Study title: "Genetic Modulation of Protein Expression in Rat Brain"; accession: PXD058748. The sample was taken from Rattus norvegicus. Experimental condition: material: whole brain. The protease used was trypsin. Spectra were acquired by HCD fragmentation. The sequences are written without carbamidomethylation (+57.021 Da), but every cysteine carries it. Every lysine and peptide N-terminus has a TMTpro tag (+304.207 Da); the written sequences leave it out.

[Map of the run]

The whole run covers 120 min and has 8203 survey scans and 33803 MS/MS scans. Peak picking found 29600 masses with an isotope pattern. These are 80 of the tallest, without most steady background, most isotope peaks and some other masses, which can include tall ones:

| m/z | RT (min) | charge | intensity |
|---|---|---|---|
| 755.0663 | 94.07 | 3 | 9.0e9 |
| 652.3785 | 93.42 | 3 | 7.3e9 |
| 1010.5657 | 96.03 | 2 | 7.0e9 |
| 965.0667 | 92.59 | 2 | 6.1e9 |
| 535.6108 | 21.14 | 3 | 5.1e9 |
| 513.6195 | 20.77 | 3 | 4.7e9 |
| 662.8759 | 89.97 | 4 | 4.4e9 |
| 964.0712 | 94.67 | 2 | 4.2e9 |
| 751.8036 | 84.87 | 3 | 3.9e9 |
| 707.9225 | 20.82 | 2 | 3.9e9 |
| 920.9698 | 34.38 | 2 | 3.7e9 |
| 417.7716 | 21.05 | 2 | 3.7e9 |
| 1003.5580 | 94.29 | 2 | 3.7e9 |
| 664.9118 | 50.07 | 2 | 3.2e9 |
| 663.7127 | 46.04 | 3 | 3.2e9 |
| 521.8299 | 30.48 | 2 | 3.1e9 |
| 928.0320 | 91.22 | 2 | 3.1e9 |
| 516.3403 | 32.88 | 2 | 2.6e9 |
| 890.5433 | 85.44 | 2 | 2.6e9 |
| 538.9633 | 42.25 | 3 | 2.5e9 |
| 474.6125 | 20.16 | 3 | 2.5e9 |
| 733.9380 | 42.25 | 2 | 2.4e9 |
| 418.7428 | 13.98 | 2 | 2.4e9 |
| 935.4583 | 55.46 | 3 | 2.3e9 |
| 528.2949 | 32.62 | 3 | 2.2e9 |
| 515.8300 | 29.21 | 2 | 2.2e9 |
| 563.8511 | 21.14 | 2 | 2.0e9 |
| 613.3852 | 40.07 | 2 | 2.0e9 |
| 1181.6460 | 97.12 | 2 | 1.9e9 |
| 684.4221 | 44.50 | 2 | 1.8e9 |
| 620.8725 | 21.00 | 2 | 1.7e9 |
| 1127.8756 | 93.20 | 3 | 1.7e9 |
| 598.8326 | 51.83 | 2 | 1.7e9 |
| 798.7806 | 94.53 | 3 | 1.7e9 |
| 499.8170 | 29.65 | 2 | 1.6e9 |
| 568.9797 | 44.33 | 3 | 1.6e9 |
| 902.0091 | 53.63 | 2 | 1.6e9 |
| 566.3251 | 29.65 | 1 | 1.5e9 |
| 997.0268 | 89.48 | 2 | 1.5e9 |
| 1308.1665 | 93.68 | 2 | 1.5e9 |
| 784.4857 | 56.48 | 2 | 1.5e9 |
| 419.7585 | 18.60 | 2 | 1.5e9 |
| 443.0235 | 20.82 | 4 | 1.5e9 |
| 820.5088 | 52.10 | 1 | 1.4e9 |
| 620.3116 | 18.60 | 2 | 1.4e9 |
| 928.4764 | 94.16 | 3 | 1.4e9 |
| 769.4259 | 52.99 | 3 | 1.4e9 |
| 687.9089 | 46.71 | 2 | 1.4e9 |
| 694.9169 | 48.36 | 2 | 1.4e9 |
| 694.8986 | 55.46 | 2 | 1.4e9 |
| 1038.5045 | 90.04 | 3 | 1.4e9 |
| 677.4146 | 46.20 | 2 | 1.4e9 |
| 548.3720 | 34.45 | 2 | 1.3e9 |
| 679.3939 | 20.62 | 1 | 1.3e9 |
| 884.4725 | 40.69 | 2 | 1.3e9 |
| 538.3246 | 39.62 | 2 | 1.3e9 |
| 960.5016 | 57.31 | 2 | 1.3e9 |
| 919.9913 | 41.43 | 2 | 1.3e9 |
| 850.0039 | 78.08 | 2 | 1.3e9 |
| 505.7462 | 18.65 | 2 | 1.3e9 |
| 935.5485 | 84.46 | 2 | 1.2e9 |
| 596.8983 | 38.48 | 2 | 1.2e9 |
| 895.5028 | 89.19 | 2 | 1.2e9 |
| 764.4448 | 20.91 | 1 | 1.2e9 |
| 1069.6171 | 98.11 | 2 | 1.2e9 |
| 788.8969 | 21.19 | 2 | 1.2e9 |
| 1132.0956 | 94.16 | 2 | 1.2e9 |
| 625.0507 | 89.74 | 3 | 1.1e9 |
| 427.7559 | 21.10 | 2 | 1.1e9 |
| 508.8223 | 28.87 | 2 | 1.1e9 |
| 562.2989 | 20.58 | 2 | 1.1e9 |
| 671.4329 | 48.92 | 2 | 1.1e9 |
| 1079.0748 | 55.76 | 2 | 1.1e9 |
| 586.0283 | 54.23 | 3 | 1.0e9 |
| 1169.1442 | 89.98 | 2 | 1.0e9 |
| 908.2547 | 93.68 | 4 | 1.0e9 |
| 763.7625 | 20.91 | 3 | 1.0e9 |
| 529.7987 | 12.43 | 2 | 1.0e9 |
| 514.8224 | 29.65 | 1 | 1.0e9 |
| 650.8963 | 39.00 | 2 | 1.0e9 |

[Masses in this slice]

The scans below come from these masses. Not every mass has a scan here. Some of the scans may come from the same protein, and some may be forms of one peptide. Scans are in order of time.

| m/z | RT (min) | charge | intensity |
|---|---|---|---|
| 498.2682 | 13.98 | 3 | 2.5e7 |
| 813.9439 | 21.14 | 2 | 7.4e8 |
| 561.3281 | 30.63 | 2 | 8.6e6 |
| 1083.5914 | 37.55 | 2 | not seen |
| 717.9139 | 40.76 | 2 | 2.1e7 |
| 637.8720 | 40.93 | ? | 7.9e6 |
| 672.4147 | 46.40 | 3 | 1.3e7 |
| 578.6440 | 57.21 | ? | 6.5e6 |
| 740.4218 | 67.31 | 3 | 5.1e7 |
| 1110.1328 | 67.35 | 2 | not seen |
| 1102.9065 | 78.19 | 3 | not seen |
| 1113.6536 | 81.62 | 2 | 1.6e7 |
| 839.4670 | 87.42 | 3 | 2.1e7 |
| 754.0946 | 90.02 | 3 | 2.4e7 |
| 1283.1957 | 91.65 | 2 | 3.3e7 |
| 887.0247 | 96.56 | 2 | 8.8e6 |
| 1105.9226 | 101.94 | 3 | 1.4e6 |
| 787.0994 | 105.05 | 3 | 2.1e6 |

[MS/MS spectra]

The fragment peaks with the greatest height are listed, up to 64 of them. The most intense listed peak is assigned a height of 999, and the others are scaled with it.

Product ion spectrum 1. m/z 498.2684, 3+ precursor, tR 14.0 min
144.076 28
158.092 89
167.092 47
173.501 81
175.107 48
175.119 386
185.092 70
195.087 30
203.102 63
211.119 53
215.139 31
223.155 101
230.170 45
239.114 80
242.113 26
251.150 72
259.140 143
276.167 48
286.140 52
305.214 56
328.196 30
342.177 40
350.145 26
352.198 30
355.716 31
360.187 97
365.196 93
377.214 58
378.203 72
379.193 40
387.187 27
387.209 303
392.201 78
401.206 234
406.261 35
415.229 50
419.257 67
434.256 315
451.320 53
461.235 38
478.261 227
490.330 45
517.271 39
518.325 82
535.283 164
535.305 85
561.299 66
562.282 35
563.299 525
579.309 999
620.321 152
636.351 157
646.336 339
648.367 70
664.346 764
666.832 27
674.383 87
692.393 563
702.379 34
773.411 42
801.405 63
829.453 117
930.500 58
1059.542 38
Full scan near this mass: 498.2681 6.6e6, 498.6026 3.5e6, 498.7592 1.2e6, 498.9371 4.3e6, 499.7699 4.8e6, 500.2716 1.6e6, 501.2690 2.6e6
Peaks accounted for:
- 175.119: y1
- 276.167: y2
- 377.214: y3
- 478.261: y4
- 579.309: y5
- 692.393: y6
- 829.453: y7
- 415.229: y7++
- 930.500: y8
- 1059.542: y9
- 434.256: b1
- 563.299: b2
- 664.346: b3
- 801.405: b4
- 401.206: b4++
- 158.092: y1-NH3
- 259.140: y2-NH3
- 360.187: y3-NH3
- 461.235: y4-NH3
- 561.299: y5-H2O
- 562.282: y5-NH3
- 674.383: y6-H2O
- 646.336: b3-H2O
- 392.201: b4-H2O++
- 406.261: a1
- 535.305: a2
- 636.351: a3
- 773.411: a4
- 175.107: int. TT-CO
- 185.092: int. TT-H2O
- 203.102: int. TT
- 211.119: int. TH-CO
- 215.139: int. IT
- 223.155: int. HI-CO
- 239.114: int. TH
- 251.150: int. HI
- 352.198: int. THI
- 305.214: whole tag
Best match: EETHITTTTR (almost certain)
From: Ankyrin-3 (Ank3, O70511)

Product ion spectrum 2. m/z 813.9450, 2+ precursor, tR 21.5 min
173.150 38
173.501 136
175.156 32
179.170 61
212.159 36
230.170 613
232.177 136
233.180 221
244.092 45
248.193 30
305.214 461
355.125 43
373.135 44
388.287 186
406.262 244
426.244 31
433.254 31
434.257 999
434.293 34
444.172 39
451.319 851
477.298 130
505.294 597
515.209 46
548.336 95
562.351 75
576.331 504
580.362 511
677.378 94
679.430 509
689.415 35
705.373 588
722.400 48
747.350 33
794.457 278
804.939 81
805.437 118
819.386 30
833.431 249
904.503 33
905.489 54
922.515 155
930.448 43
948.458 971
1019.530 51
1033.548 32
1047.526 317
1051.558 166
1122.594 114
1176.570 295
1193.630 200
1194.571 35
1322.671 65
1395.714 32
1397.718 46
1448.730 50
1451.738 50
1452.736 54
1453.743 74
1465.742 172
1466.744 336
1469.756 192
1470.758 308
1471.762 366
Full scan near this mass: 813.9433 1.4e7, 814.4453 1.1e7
Peaks accounted for:
- 451.319: y1
- 580.362: y2
- 679.430: y3
- 794.457: y4
- 922.515: y5
- 1051.558: y6
- 1122.594: y7
- 1193.630: y8
- 434.257: b1
- 505.294: b2
- 576.331: b3
- 705.373: b4
- 833.431: b5
- 948.458: b6
- 1047.526: b7
- 1176.570: b8
- 434.293: y1-NH3
- 562.351: y2-H2O
- 904.503: y5-H2O
- 905.489: y5-NH3
- 1033.548: y6-H2O
- 930.448: b6-H2O
- 406.262: a1
- 477.298: a2
- 548.336: a3
- 677.378: a4
- 1019.530: a7
- 804.939: prec-H2O++
- 805.437: prec-NH3++
- 244.092: int. QD
- 355.125: int. EQD-H2O
- 373.135: int. EQD
- 444.172: int. AEQD
- 305.214: whole tag
Best match: EAAEQDVEK (almost certain)
From: Large ribosomal subunit protein eL13 (Rpl13, P41123)

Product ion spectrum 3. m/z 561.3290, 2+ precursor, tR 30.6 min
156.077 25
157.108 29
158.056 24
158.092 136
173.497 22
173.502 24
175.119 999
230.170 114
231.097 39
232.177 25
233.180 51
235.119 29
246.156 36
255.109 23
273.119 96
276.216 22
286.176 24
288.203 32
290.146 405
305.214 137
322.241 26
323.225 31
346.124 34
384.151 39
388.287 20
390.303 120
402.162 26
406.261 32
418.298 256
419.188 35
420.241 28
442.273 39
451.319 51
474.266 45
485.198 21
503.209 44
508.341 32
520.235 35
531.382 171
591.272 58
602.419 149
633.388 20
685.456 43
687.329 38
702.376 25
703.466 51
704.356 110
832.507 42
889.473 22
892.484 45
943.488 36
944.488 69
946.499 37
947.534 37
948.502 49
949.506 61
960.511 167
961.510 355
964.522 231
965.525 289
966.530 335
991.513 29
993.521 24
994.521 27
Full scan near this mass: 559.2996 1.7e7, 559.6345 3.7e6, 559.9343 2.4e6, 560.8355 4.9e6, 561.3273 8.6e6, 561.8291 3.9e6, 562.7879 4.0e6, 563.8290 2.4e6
Peaks accounted for:
- 175.119: y1
- 290.146: y2
- 419.188: y3
- 520.235: y4
- 591.272: y5
- 704.356: y6
- 418.298: b1
- 531.382: b2
- 602.419: b3
- 703.466: b4
- 832.507: b5
- 947.534: b6
- 157.108: y1-H2O
- 158.092: y1-NH3
- 273.119: y2-NH3
- 402.162: y3-NH3
- 503.209: y4-NH3
- 687.329: y6-NH3
- 685.456: b4-H2O
- 390.303: a1
- 231.097: int. TE
- 286.176: int. LAT
- 346.124: int. TED
- 305.214: whole tag
Best match: ILATEDR (almost certain)
From: Ras-related protein Rab-9A (Rab9a, Q99P75)

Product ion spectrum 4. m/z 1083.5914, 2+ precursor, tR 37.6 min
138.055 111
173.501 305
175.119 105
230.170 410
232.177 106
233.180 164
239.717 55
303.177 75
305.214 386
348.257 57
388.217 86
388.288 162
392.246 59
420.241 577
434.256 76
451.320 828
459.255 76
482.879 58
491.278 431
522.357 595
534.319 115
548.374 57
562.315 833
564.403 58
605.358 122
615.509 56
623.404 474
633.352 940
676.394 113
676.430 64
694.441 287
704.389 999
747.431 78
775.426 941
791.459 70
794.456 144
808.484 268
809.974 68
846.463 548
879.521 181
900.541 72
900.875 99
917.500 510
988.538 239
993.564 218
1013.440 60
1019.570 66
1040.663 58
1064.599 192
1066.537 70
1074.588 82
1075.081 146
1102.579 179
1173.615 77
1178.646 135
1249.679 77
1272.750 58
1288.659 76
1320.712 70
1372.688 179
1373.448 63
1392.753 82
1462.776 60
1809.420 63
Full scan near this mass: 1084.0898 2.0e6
Peaks accounted for:
- 451.320: y1
- 522.357: y2
- 623.404: y3
- 694.441: y4
- 808.484: y5
- 879.521: y6
- 993.564: y7
- 1064.599: y8
- 1178.646: y9
- 1249.679: y10
- 1320.712: y11
- 420.241: b1
- 491.278: b2
- 562.315: b3
- 633.352: b4
- 704.389: b5
- 775.426: b6
- 846.463: b7
- 917.500: b8
- 988.538: b9
- 1102.579: b10
- 1173.615: b11
- 676.430: y4-H2O
- 791.459: y5-NH3
- 392.246: a1
- 534.319: a3
- 605.358: a4
- 676.394: a5
- 747.431: a6
- 1074.588: prec-H2O++
- 1075.081: prec-NH3++
- 305.214: whole tag
Best match: DAAAAAAAANANANATAK (almost certain)
From: ubiquitinyl hydrolase 1 (Otud7a, A0ABK0LYK0)

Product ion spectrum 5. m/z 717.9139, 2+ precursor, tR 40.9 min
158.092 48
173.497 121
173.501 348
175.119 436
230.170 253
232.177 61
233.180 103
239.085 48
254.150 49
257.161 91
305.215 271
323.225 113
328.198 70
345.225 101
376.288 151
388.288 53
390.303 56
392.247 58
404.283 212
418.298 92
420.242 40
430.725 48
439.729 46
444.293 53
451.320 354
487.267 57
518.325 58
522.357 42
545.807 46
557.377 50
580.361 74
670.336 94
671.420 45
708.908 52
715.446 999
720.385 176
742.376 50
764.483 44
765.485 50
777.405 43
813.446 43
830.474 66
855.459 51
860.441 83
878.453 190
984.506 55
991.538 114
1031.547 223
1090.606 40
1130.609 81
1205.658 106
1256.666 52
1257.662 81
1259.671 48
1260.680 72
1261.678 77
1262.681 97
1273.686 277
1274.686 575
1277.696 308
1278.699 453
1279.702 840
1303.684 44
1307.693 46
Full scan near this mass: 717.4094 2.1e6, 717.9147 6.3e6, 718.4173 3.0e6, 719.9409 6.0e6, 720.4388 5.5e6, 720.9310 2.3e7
Peaks accounted for:
- 175.119: y1
- 345.225: y3
- 444.293: y4
- 557.377: y5
- 715.446: y7
- 830.474: y8
- 1031.547: y10
- 404.283: b1
- 518.325: b2
- 720.385: b4
- 777.405: b5
- 878.453: b6
- 991.538: b7
- 1090.606: b8
- 158.092: y1-NH3
- 257.161: y2-NH3
- 328.198: y3-NH3
- 813.446: y8-NH3
- 860.441: b6-H2O
- 376.288: a1
- 708.908: prec-H2O++
- 305.215: whole tag
Best match: VNSDGTLVAVR (almost certain)
From: Cadherin-13 (Cdh13, F1M7X3)

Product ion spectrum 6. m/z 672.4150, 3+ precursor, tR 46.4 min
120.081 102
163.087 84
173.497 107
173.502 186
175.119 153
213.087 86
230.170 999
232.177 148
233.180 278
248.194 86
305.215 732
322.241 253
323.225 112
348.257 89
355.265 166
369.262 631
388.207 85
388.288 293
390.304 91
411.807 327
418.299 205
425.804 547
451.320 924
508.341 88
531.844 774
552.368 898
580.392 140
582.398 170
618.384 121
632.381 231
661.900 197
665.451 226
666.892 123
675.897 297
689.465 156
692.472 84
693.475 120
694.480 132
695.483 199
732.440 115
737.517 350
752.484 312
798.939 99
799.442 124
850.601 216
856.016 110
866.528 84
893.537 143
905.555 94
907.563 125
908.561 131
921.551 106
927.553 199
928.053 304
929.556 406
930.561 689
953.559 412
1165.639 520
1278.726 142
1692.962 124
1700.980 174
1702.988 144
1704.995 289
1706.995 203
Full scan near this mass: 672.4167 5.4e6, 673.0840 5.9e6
Peaks accounted for:
- 451.320: y1
- 552.368: y2
- 665.451: y3
- 752.484: y4
- 866.528: y5
- 953.559: y6
- 1165.639: y8
- 1278.726: y9
- 737.517: b1
- 369.262: b1++
- 850.601: b2
- 425.804: b2++
- 531.844: b4++
- 632.381: b6++
- 675.897: b7++
- 732.440: b8++
- 666.892: b7-H2O++
- 213.087: int. PD
- 305.215: whole tag
Best match: KLPDSNSLTK (almost certain)
From: Ankyrin-3 (Ank3, O70511)

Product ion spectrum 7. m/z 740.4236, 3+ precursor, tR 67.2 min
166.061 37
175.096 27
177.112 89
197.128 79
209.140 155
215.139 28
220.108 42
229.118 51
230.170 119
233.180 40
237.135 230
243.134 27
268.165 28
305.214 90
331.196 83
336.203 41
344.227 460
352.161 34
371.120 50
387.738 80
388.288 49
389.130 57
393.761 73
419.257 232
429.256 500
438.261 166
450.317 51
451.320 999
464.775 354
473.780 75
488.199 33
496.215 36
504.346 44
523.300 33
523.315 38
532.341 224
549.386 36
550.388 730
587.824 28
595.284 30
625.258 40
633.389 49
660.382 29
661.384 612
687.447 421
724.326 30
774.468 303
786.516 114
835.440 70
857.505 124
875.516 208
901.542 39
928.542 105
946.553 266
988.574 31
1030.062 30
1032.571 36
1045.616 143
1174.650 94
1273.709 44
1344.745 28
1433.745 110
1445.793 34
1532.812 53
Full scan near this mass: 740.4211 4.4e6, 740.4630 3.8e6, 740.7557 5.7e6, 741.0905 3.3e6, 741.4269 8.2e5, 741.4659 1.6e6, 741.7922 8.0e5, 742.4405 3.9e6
Peaks accounted for:
- 451.320: y1
- 550.388: y2
- 687.447: y3
- 344.227: y3++
- 786.516: y4
- 393.761: y4++
- 901.542: y5
- 988.574: y6
- 523.300: y7++
- 587.824: y8++
- 1273.709: y9
- 1344.745: y10
- 1445.793: y11
- 419.257: b1
- 532.341: b2
- 661.384: b3
- 774.468: b4
- 875.516: b5
- 946.553: b6
- 1045.616: b7
- 1433.745: b11
- 1532.812: b12
- 835.440: b13++
- 857.505: b5-H2O
- 928.542: b6-H2O
- 504.346: a2
- 633.389: a3
- 197.128: int. LT-H2O
- 209.140: int. VH-CO
- 215.139: int. LT
- 229.118: int. VE
- 237.135: int. VH
- 243.134: int. LE
- 336.203: int. VHV
- 352.161: int. DVH
- 389.130: int. EGSD
- 305.214: whole tag
Best match: NLELTAVEGSDVHVK (almost certain)
From: Enoyl-[acyl-carrier-protein] reductase, mitochondrial (Mecr, Q9Z311)

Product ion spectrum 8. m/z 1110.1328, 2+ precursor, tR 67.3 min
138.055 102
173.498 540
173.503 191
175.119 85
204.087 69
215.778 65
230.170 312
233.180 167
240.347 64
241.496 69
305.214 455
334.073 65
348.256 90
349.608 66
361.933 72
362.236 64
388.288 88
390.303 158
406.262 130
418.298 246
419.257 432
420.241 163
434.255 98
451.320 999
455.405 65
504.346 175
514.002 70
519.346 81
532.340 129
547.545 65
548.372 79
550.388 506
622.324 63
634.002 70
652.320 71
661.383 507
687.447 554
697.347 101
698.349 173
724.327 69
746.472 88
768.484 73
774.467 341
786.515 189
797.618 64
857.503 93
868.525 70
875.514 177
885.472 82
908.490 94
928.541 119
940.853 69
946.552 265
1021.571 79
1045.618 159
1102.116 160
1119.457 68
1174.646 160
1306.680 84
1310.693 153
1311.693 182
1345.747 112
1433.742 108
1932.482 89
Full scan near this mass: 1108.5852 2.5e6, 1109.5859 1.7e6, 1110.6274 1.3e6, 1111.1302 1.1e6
Same neutral mass as scan 7, at another charge and at about the same time. Shared peaks include that scan's b5, b6, b7, b11, y1, y2, y3 and y4.
Peaks accounted for:
- 451.320: y1
- 550.388: y2
- 687.447: y3
- 786.515: y4
- 419.257: b1
- 532.340: b2
- 661.383: b3
- 774.467: b4
- 875.514: b5
- 946.552: b6
- 1045.618: b7
- 1433.742: b11
- 857.503: b5-H2O
- 928.541: b6-H2O
- 504.346: a2
- 746.472: a4
- 305.214: whole tag
Best match: NLELTAVEGSDVHVK (almost certain)
From: Enoyl-[acyl-carrier-protein] reductase, mitochondrial (Mecr, Q9Z311)

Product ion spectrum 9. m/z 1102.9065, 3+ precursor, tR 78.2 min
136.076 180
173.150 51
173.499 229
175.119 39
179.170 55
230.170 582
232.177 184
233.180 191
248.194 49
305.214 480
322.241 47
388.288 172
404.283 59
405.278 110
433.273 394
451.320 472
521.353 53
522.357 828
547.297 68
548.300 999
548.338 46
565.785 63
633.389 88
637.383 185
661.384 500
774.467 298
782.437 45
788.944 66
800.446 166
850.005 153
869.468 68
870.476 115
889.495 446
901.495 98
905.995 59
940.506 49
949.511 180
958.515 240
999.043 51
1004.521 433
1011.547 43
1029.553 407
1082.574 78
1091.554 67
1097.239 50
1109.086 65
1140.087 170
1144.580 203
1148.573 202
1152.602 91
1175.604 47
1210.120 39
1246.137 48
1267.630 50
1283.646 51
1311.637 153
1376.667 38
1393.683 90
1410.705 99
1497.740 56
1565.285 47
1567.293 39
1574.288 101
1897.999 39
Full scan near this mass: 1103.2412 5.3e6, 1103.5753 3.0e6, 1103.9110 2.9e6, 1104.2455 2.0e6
Peaks accounted for:
- 451.320: y1
- 522.357: y2
- 637.383: y3
- 800.446: y4
- 901.495: y5
- 958.515: y6
- 1029.553: y7
- 433.273: b1
- 548.300: b2
- 661.384: b3
- 774.467: b4
- 889.495: b5
- 1004.521: b6
- 1091.554: b7
- 1148.573: b8
- 1311.637: b9
- 1410.705: b10
- 1497.740: b11
- 1082.574: b14++
- 782.437: y4-H2O
- 940.506: y6-H2O
- 1011.547: y7-H2O
- 1393.683: b10-NH3
- 405.278: a1
- 633.389: a3
- 1283.646: a9
- 1097.239: prec-NH3+++
- 136.076: imm Y
- 305.214: whole tag
Best match: QDILDDSGYVSAYKNAGTYDAK (highly likely)
From: Tubulin polymerization-promoting protein family member 3 (Tppp3, Q5PPN5)

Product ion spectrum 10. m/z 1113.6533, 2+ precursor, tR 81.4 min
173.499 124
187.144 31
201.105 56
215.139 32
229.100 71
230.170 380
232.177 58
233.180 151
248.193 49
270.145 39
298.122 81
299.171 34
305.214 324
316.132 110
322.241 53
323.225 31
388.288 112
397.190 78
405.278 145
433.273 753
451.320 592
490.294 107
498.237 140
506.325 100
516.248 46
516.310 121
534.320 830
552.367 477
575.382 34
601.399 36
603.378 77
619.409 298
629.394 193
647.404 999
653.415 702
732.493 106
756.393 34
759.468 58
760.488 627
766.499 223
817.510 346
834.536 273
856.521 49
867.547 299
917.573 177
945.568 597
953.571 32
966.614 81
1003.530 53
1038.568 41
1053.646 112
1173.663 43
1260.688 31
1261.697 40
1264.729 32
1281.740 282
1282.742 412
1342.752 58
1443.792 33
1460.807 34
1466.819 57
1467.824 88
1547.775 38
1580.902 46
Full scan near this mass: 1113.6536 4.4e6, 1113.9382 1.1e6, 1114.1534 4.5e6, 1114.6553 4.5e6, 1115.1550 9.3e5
Peaks accounted for:
- 451.320: y1
- 552.367: y2
- 653.415: y3
- 766.499: y4
- 867.547: y5
- 966.614: y6
- 1053.646: y7
- 1281.740: y9
- 1466.819: y11
- 433.273: b1
- 534.320: b2
- 647.404: b3
- 760.488: b4
- 817.510: b5
- 945.568: b6
- 1173.663: b8
- 1260.688: b9
- 1460.807: b11
- 516.310: b2-H2O
- 629.394: b3-H2O
- 1443.792: b11-NH3
- 405.278: a1
- 506.325: a2
- 619.409: a3
- 732.493: a4
- 917.573: a6
- 187.144: int. TI-CO
- 201.105: int. PM-CO
- 215.139: int. TI
- 229.100: int. PM
- 298.122: int. PMS-H2O
- 299.171: int. IGQ
- 316.132: int. PMS
- 516.248: int. PMSVT
- 305.214: whole tag
- 1261.697: b9 M+1
- 1282.742: y9 M+1
- 1467.824: y11 M+1
Best match: QTIIGQPMSVTITTK (almost certain)
From: Tripartite motif-containing protein 2 (Trim2, D3ZQG6)

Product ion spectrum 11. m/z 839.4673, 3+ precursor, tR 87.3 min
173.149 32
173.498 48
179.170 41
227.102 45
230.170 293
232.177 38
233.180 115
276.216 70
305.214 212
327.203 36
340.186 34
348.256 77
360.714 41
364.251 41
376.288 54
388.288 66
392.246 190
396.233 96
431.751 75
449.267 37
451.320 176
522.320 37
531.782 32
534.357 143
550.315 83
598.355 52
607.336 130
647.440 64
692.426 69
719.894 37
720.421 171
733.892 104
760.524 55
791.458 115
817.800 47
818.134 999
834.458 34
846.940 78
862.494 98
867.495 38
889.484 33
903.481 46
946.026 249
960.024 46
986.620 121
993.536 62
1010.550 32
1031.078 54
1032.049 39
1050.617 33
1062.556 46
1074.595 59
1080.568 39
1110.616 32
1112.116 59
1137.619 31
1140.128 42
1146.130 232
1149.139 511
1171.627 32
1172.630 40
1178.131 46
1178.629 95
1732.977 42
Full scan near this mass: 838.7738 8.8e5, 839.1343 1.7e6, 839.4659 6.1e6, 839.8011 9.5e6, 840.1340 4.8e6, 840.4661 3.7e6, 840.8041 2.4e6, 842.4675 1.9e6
Peaks accounted for:
- 451.320: y1
- 598.355: y2
- 1050.617: y6
- 392.246: b1
- 449.267: b2
- 550.315: b3
- 607.336: b4
- 720.421: b5
- 791.458: b6
- 862.494: b7
- 993.536: b8
- 1080.568: b9
- 733.892: b12++
- 846.940: b14++
- 903.481: b15++
- 960.024: b16++
- 534.357: y2-CH4SO
- 647.440: y3-CH4SO
- 760.524: y4-CH4SO
- 986.620: y6-CH4SO
- 1732.977: y13-CH4SO
- 1062.556: b9-H2O
- 364.251: a1
- 522.320: a3
- 692.426: a5
- 818.134: prec-CH4SO+++
- 340.186: int. PEL
- 305.214: whole tag
Best match: SGTGIAAMSVMRPELIM[Oxidation]K (almost certain)
From: V-type proton ATPase 16 kDa proteolipid subunit c (Atp6v0c, P63081)

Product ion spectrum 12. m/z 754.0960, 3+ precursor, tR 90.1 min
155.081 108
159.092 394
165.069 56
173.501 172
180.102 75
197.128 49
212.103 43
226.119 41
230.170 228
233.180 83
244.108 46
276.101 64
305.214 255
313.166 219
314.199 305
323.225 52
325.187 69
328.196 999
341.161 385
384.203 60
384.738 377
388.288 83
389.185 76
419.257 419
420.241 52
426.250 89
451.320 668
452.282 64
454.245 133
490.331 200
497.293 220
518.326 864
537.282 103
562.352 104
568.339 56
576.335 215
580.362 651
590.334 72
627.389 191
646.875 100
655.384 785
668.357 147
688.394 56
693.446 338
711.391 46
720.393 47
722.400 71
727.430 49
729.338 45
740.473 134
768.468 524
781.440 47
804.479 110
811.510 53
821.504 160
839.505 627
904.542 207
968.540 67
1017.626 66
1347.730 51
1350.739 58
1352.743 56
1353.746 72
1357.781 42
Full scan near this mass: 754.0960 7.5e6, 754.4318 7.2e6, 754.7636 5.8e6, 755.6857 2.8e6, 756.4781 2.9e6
Peaks accounted for:
- 451.320: y1
- 580.362: y2
- 693.446: y3
- 821.504: y4
- 968.540: y5
- 711.391: y9++
- 419.257: b1
- 518.326: b2
- 655.384: b3
- 328.196: b3++
- 768.468: b4
- 384.738: b4++
- 839.505: b5
- 497.293: b7++
- 590.334: b8++
- 646.875: b9++
- 720.393: b10++
- 562.352: y2-H2O
- 804.479: y4-NH3
- 904.542: y5-CH4SO
- 1017.626: y6-CH4SO
- 1357.781: y9-CH4SO
- 490.331: a2
- 627.389: a3
- 740.473: a4
- 811.510: a5
- 155.081: int. PG
- 226.119: int. APG
- 244.108: int. GW
- 276.101: int. M[Oxidation]Q
- 341.161: int. PGW
- 389.185: int. LM[Oxidation]Q
- 454.245: int. PGWL
- 729.338: int. PGWLM[Oxidation]Q
- 159.092: imm W
- 305.214: whole tag
Best match: NVHLAPGWLM[Oxidation]QLEK (almost certain)
From: Cytoplasmic dynein 1 heavy chain 1 (Dync1h1, P38650)

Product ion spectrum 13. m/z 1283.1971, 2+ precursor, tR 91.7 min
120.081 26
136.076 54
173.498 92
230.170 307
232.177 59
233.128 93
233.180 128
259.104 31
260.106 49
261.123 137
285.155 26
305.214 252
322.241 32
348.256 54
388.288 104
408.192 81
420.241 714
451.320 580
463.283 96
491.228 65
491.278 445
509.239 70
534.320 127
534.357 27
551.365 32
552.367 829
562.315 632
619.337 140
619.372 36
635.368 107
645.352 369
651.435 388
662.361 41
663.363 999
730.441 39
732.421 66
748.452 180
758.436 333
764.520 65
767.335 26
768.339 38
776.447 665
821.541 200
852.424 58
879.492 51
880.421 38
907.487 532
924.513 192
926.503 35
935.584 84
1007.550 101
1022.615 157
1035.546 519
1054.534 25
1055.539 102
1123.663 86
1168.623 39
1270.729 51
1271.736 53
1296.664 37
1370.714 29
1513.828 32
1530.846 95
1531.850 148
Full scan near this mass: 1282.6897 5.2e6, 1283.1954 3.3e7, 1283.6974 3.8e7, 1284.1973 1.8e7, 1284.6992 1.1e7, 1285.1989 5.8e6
Peaks accounted for:
- 451.320: y1
- 552.367: y2
- 651.435: y3
- 764.520: y4
- 821.541: y5
- 935.584: y6
- 1022.615: y7
- 1123.663: y8
- 1270.729: y9
- 1530.846: y11
- 420.241: b1
- 491.278: b2
- 562.315: b3
- 663.363: b4
- 776.447: b5
- 907.487: b6
- 1035.546: b7
- 534.357: y2-H2O
- 1513.828: y11-NH3
- 645.352: b4-H2O
- 758.436: b5-H2O
- 463.283: a2
- 534.320: a3
- 635.368: a4
- 748.452: a5
- 879.492: a6
- 1007.550: a7
- 233.128: int. PY-CO
- 259.104: int. SNG
- 260.106: int. MQ
- 261.123: int. PY
- 285.155: int. NGL
- 408.192: int. PYF
- 509.239: int. PYFT
- 120.081: imm F
- 136.076: imm Y
- 305.214: whole tag
- 1271.736: y9 M+1
- 1531.850: y11 M+1
Best match: DAATIMQPYFTSNGLVTK (almost certain)
From: Cytoplasmic dynein 1 heavy chain 1 (Dync1h1, P38650)

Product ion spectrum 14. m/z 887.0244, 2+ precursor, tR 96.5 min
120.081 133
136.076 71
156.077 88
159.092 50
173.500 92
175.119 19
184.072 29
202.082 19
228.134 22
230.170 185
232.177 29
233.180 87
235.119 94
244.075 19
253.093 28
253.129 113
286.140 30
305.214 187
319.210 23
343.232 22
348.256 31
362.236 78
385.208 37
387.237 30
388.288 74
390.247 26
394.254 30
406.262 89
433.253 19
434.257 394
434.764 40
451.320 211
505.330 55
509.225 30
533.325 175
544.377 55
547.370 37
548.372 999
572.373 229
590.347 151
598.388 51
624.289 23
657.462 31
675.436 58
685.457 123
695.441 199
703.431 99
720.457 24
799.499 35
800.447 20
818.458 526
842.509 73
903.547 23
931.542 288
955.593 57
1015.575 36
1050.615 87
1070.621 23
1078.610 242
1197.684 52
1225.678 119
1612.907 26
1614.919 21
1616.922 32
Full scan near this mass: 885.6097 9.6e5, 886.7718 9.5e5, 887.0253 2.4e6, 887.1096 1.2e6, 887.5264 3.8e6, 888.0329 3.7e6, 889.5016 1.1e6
Peaks accounted for:
- 451.320: y1
- 548.372: y2
- 695.441: y3
- 842.509: y4
- 955.593: y5
- 1070.621: y6
- 434.257: b1
- 533.325: b2
- 590.347: b3
- 703.431: b4
- 818.458: b5
- 931.542: b6
- 1078.610: b7
- 1225.678: b8
- 800.447: b5-H2O
- 406.262: a1
- 505.330: a2
- 675.436: a4
- 903.547: a6
- 1050.615: a7
- 1197.684: a8
- 286.140: int. GLD
- 385.208: int. VGLD
- 120.081: imm F
- 305.214: whole tag
Best match: EVGLDLFFPK (almost certain)
From: Protein-tyrosine kinase 2-beta (Ptk2b, P70600)

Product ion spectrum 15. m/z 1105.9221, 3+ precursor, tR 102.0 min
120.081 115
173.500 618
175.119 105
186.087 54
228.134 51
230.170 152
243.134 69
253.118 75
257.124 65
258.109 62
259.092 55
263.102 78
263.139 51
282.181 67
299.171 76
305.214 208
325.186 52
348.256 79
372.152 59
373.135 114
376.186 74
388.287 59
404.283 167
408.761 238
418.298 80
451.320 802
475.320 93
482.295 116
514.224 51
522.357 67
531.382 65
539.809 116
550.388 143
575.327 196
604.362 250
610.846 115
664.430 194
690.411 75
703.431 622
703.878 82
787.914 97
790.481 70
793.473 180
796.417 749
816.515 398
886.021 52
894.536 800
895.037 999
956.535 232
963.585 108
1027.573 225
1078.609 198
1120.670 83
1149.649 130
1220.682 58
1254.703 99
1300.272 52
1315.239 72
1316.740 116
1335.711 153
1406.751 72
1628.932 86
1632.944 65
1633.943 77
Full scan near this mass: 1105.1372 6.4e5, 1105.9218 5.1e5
Peaks accounted for:
- 451.320: y1
- 550.388: y2
- 664.430: y3
- 793.473: y4
- 956.535: y5
- 1027.573: y6
- 1254.703: y8
- 404.283: b1
- 475.320: b2
- 604.362: b3
- 703.431: b4
- 816.515: b5
- 963.585: b6
- 1078.609: b7
- 1149.649: b8
- 1220.682: b9
- 1335.711: b10
- 1406.751: b11
- 257.124: int. ANA
- 258.109: int. DAA
- 299.171: int. NAI
- 372.152: int. ADAN
- 373.135: int. DAAD
- 376.186: int. LFD
- 120.081: imm F
- 305.214: whole tag
Best match: VAEVLFDAADANAIEEVNLAYENVK (almost certain)
From: Cytoplasmic dynein 1 heavy chain 1 (Dync1h1, P38650)

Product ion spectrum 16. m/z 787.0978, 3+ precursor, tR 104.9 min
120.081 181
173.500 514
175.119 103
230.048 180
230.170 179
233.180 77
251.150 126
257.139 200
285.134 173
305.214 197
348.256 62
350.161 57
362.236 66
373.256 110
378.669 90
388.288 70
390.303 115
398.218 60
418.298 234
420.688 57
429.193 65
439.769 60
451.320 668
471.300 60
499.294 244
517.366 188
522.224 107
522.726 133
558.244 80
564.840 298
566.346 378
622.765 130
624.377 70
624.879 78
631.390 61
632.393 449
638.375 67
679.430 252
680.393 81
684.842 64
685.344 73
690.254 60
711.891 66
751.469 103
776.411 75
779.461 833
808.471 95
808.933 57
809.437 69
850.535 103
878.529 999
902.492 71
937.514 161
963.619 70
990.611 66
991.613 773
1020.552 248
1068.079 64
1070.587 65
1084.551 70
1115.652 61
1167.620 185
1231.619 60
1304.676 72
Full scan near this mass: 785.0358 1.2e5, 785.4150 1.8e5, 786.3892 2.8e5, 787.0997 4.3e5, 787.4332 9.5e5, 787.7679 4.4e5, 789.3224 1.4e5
Peaks accounted for:
- 451.320: y1
- 566.346: y2
- 679.430: y3
- 808.471: y4
- 937.514: y5
- 1084.551: y6
- 1231.619: y7
- 684.842: y8++
- 418.298: b1
- 517.366: b2
- 632.393: b3
- 779.461: b4
- 878.529: b5
- 991.613: b6
- 564.840: b7++
- 638.375: b8++
- 711.891: b9++
- 776.411: b10++
- 1020.552: y6-CH4SO
- 1167.620: y7-CH4SO
- 1304.676: y8-CH4SO
- 390.303: a1
- 751.469: a4
- 850.535: a5
- 963.619: a6
- 251.150: int. IH
- 257.139: int. HF-CO
- 285.134: int. HF
- 398.218: int. IHF
- 120.081: imm F
- 305.214: whole tag
- 685.344: y8++ M+1
Best match: LVDFVIHFM[Oxidation]EEIDK (almost certain)
From: Actin related protein 2/3 complex, subunit 4 (Arpc4, A0ABZ3NNN1)

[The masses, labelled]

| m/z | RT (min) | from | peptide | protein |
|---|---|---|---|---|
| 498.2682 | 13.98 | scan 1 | EETHITTTTR | Ank3 |
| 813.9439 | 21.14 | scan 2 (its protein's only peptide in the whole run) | EAAEQDVEK | Rpl13 (rests on one peptide) |
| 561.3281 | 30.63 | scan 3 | ILATEDR | Rab9a |
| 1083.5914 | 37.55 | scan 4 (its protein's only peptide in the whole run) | DAAAAAAAANANANATAK | Otud7a (rests on one peptide) |
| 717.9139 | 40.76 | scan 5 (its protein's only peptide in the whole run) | VNSDGTLVAVR | Cdh13 (rests on one peptide) |
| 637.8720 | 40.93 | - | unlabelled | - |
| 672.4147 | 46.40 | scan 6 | KLPDSNSLTK | Ank3 |
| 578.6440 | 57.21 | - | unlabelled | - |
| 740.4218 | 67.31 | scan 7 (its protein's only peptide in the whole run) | NLELTAVEGSDVHVK | Mecr (rests on one peptide) |
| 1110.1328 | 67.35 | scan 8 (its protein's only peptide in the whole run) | NLELTAVEGSDVHVK | Mecr (rests on one peptide) |
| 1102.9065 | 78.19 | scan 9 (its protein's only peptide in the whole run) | QDILDDSGYVSAYKNAGTYDAK | Tppp3 (rests on one peptide) |
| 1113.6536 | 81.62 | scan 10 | QTIIGQPMSVTITTK | Trim2 |
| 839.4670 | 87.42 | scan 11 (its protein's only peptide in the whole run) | SGTGIAAMSVMRPELIM[Oxidation]K | Atp6v0c (rests on one peptide) |
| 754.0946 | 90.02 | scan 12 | NVHLAPGWLM[Oxidation]QLEK | Dync1h1 |
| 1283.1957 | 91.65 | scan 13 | DAATIMQPYFTSNGLVTK | Dync1h1 |
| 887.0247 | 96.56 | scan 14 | EVGLDLFFPK | Ptk2b |
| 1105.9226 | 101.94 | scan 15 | VAEVLFDAADANAIEEVNLAYENVK | Dync1h1 |
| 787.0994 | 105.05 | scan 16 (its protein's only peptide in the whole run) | LVDFVIHFM[Oxidation]EEIDK | Arpc4 (rests on one peptide) |

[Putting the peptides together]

- Scans 1 and 6: 2 peptides of Ankyrin-3 (Ank3, O70511). These scans cover residues 1838-1847 and 2233-2242 of its 2622 residues.
- Scans 12, 13 and 15: 3 peptides of Cytoplasmic dynein 1 heavy chain 1 (Dync1h1, P38650). These scans cover residues 505-529, 2416-2433 and 4096-4109 of its 4644 residues.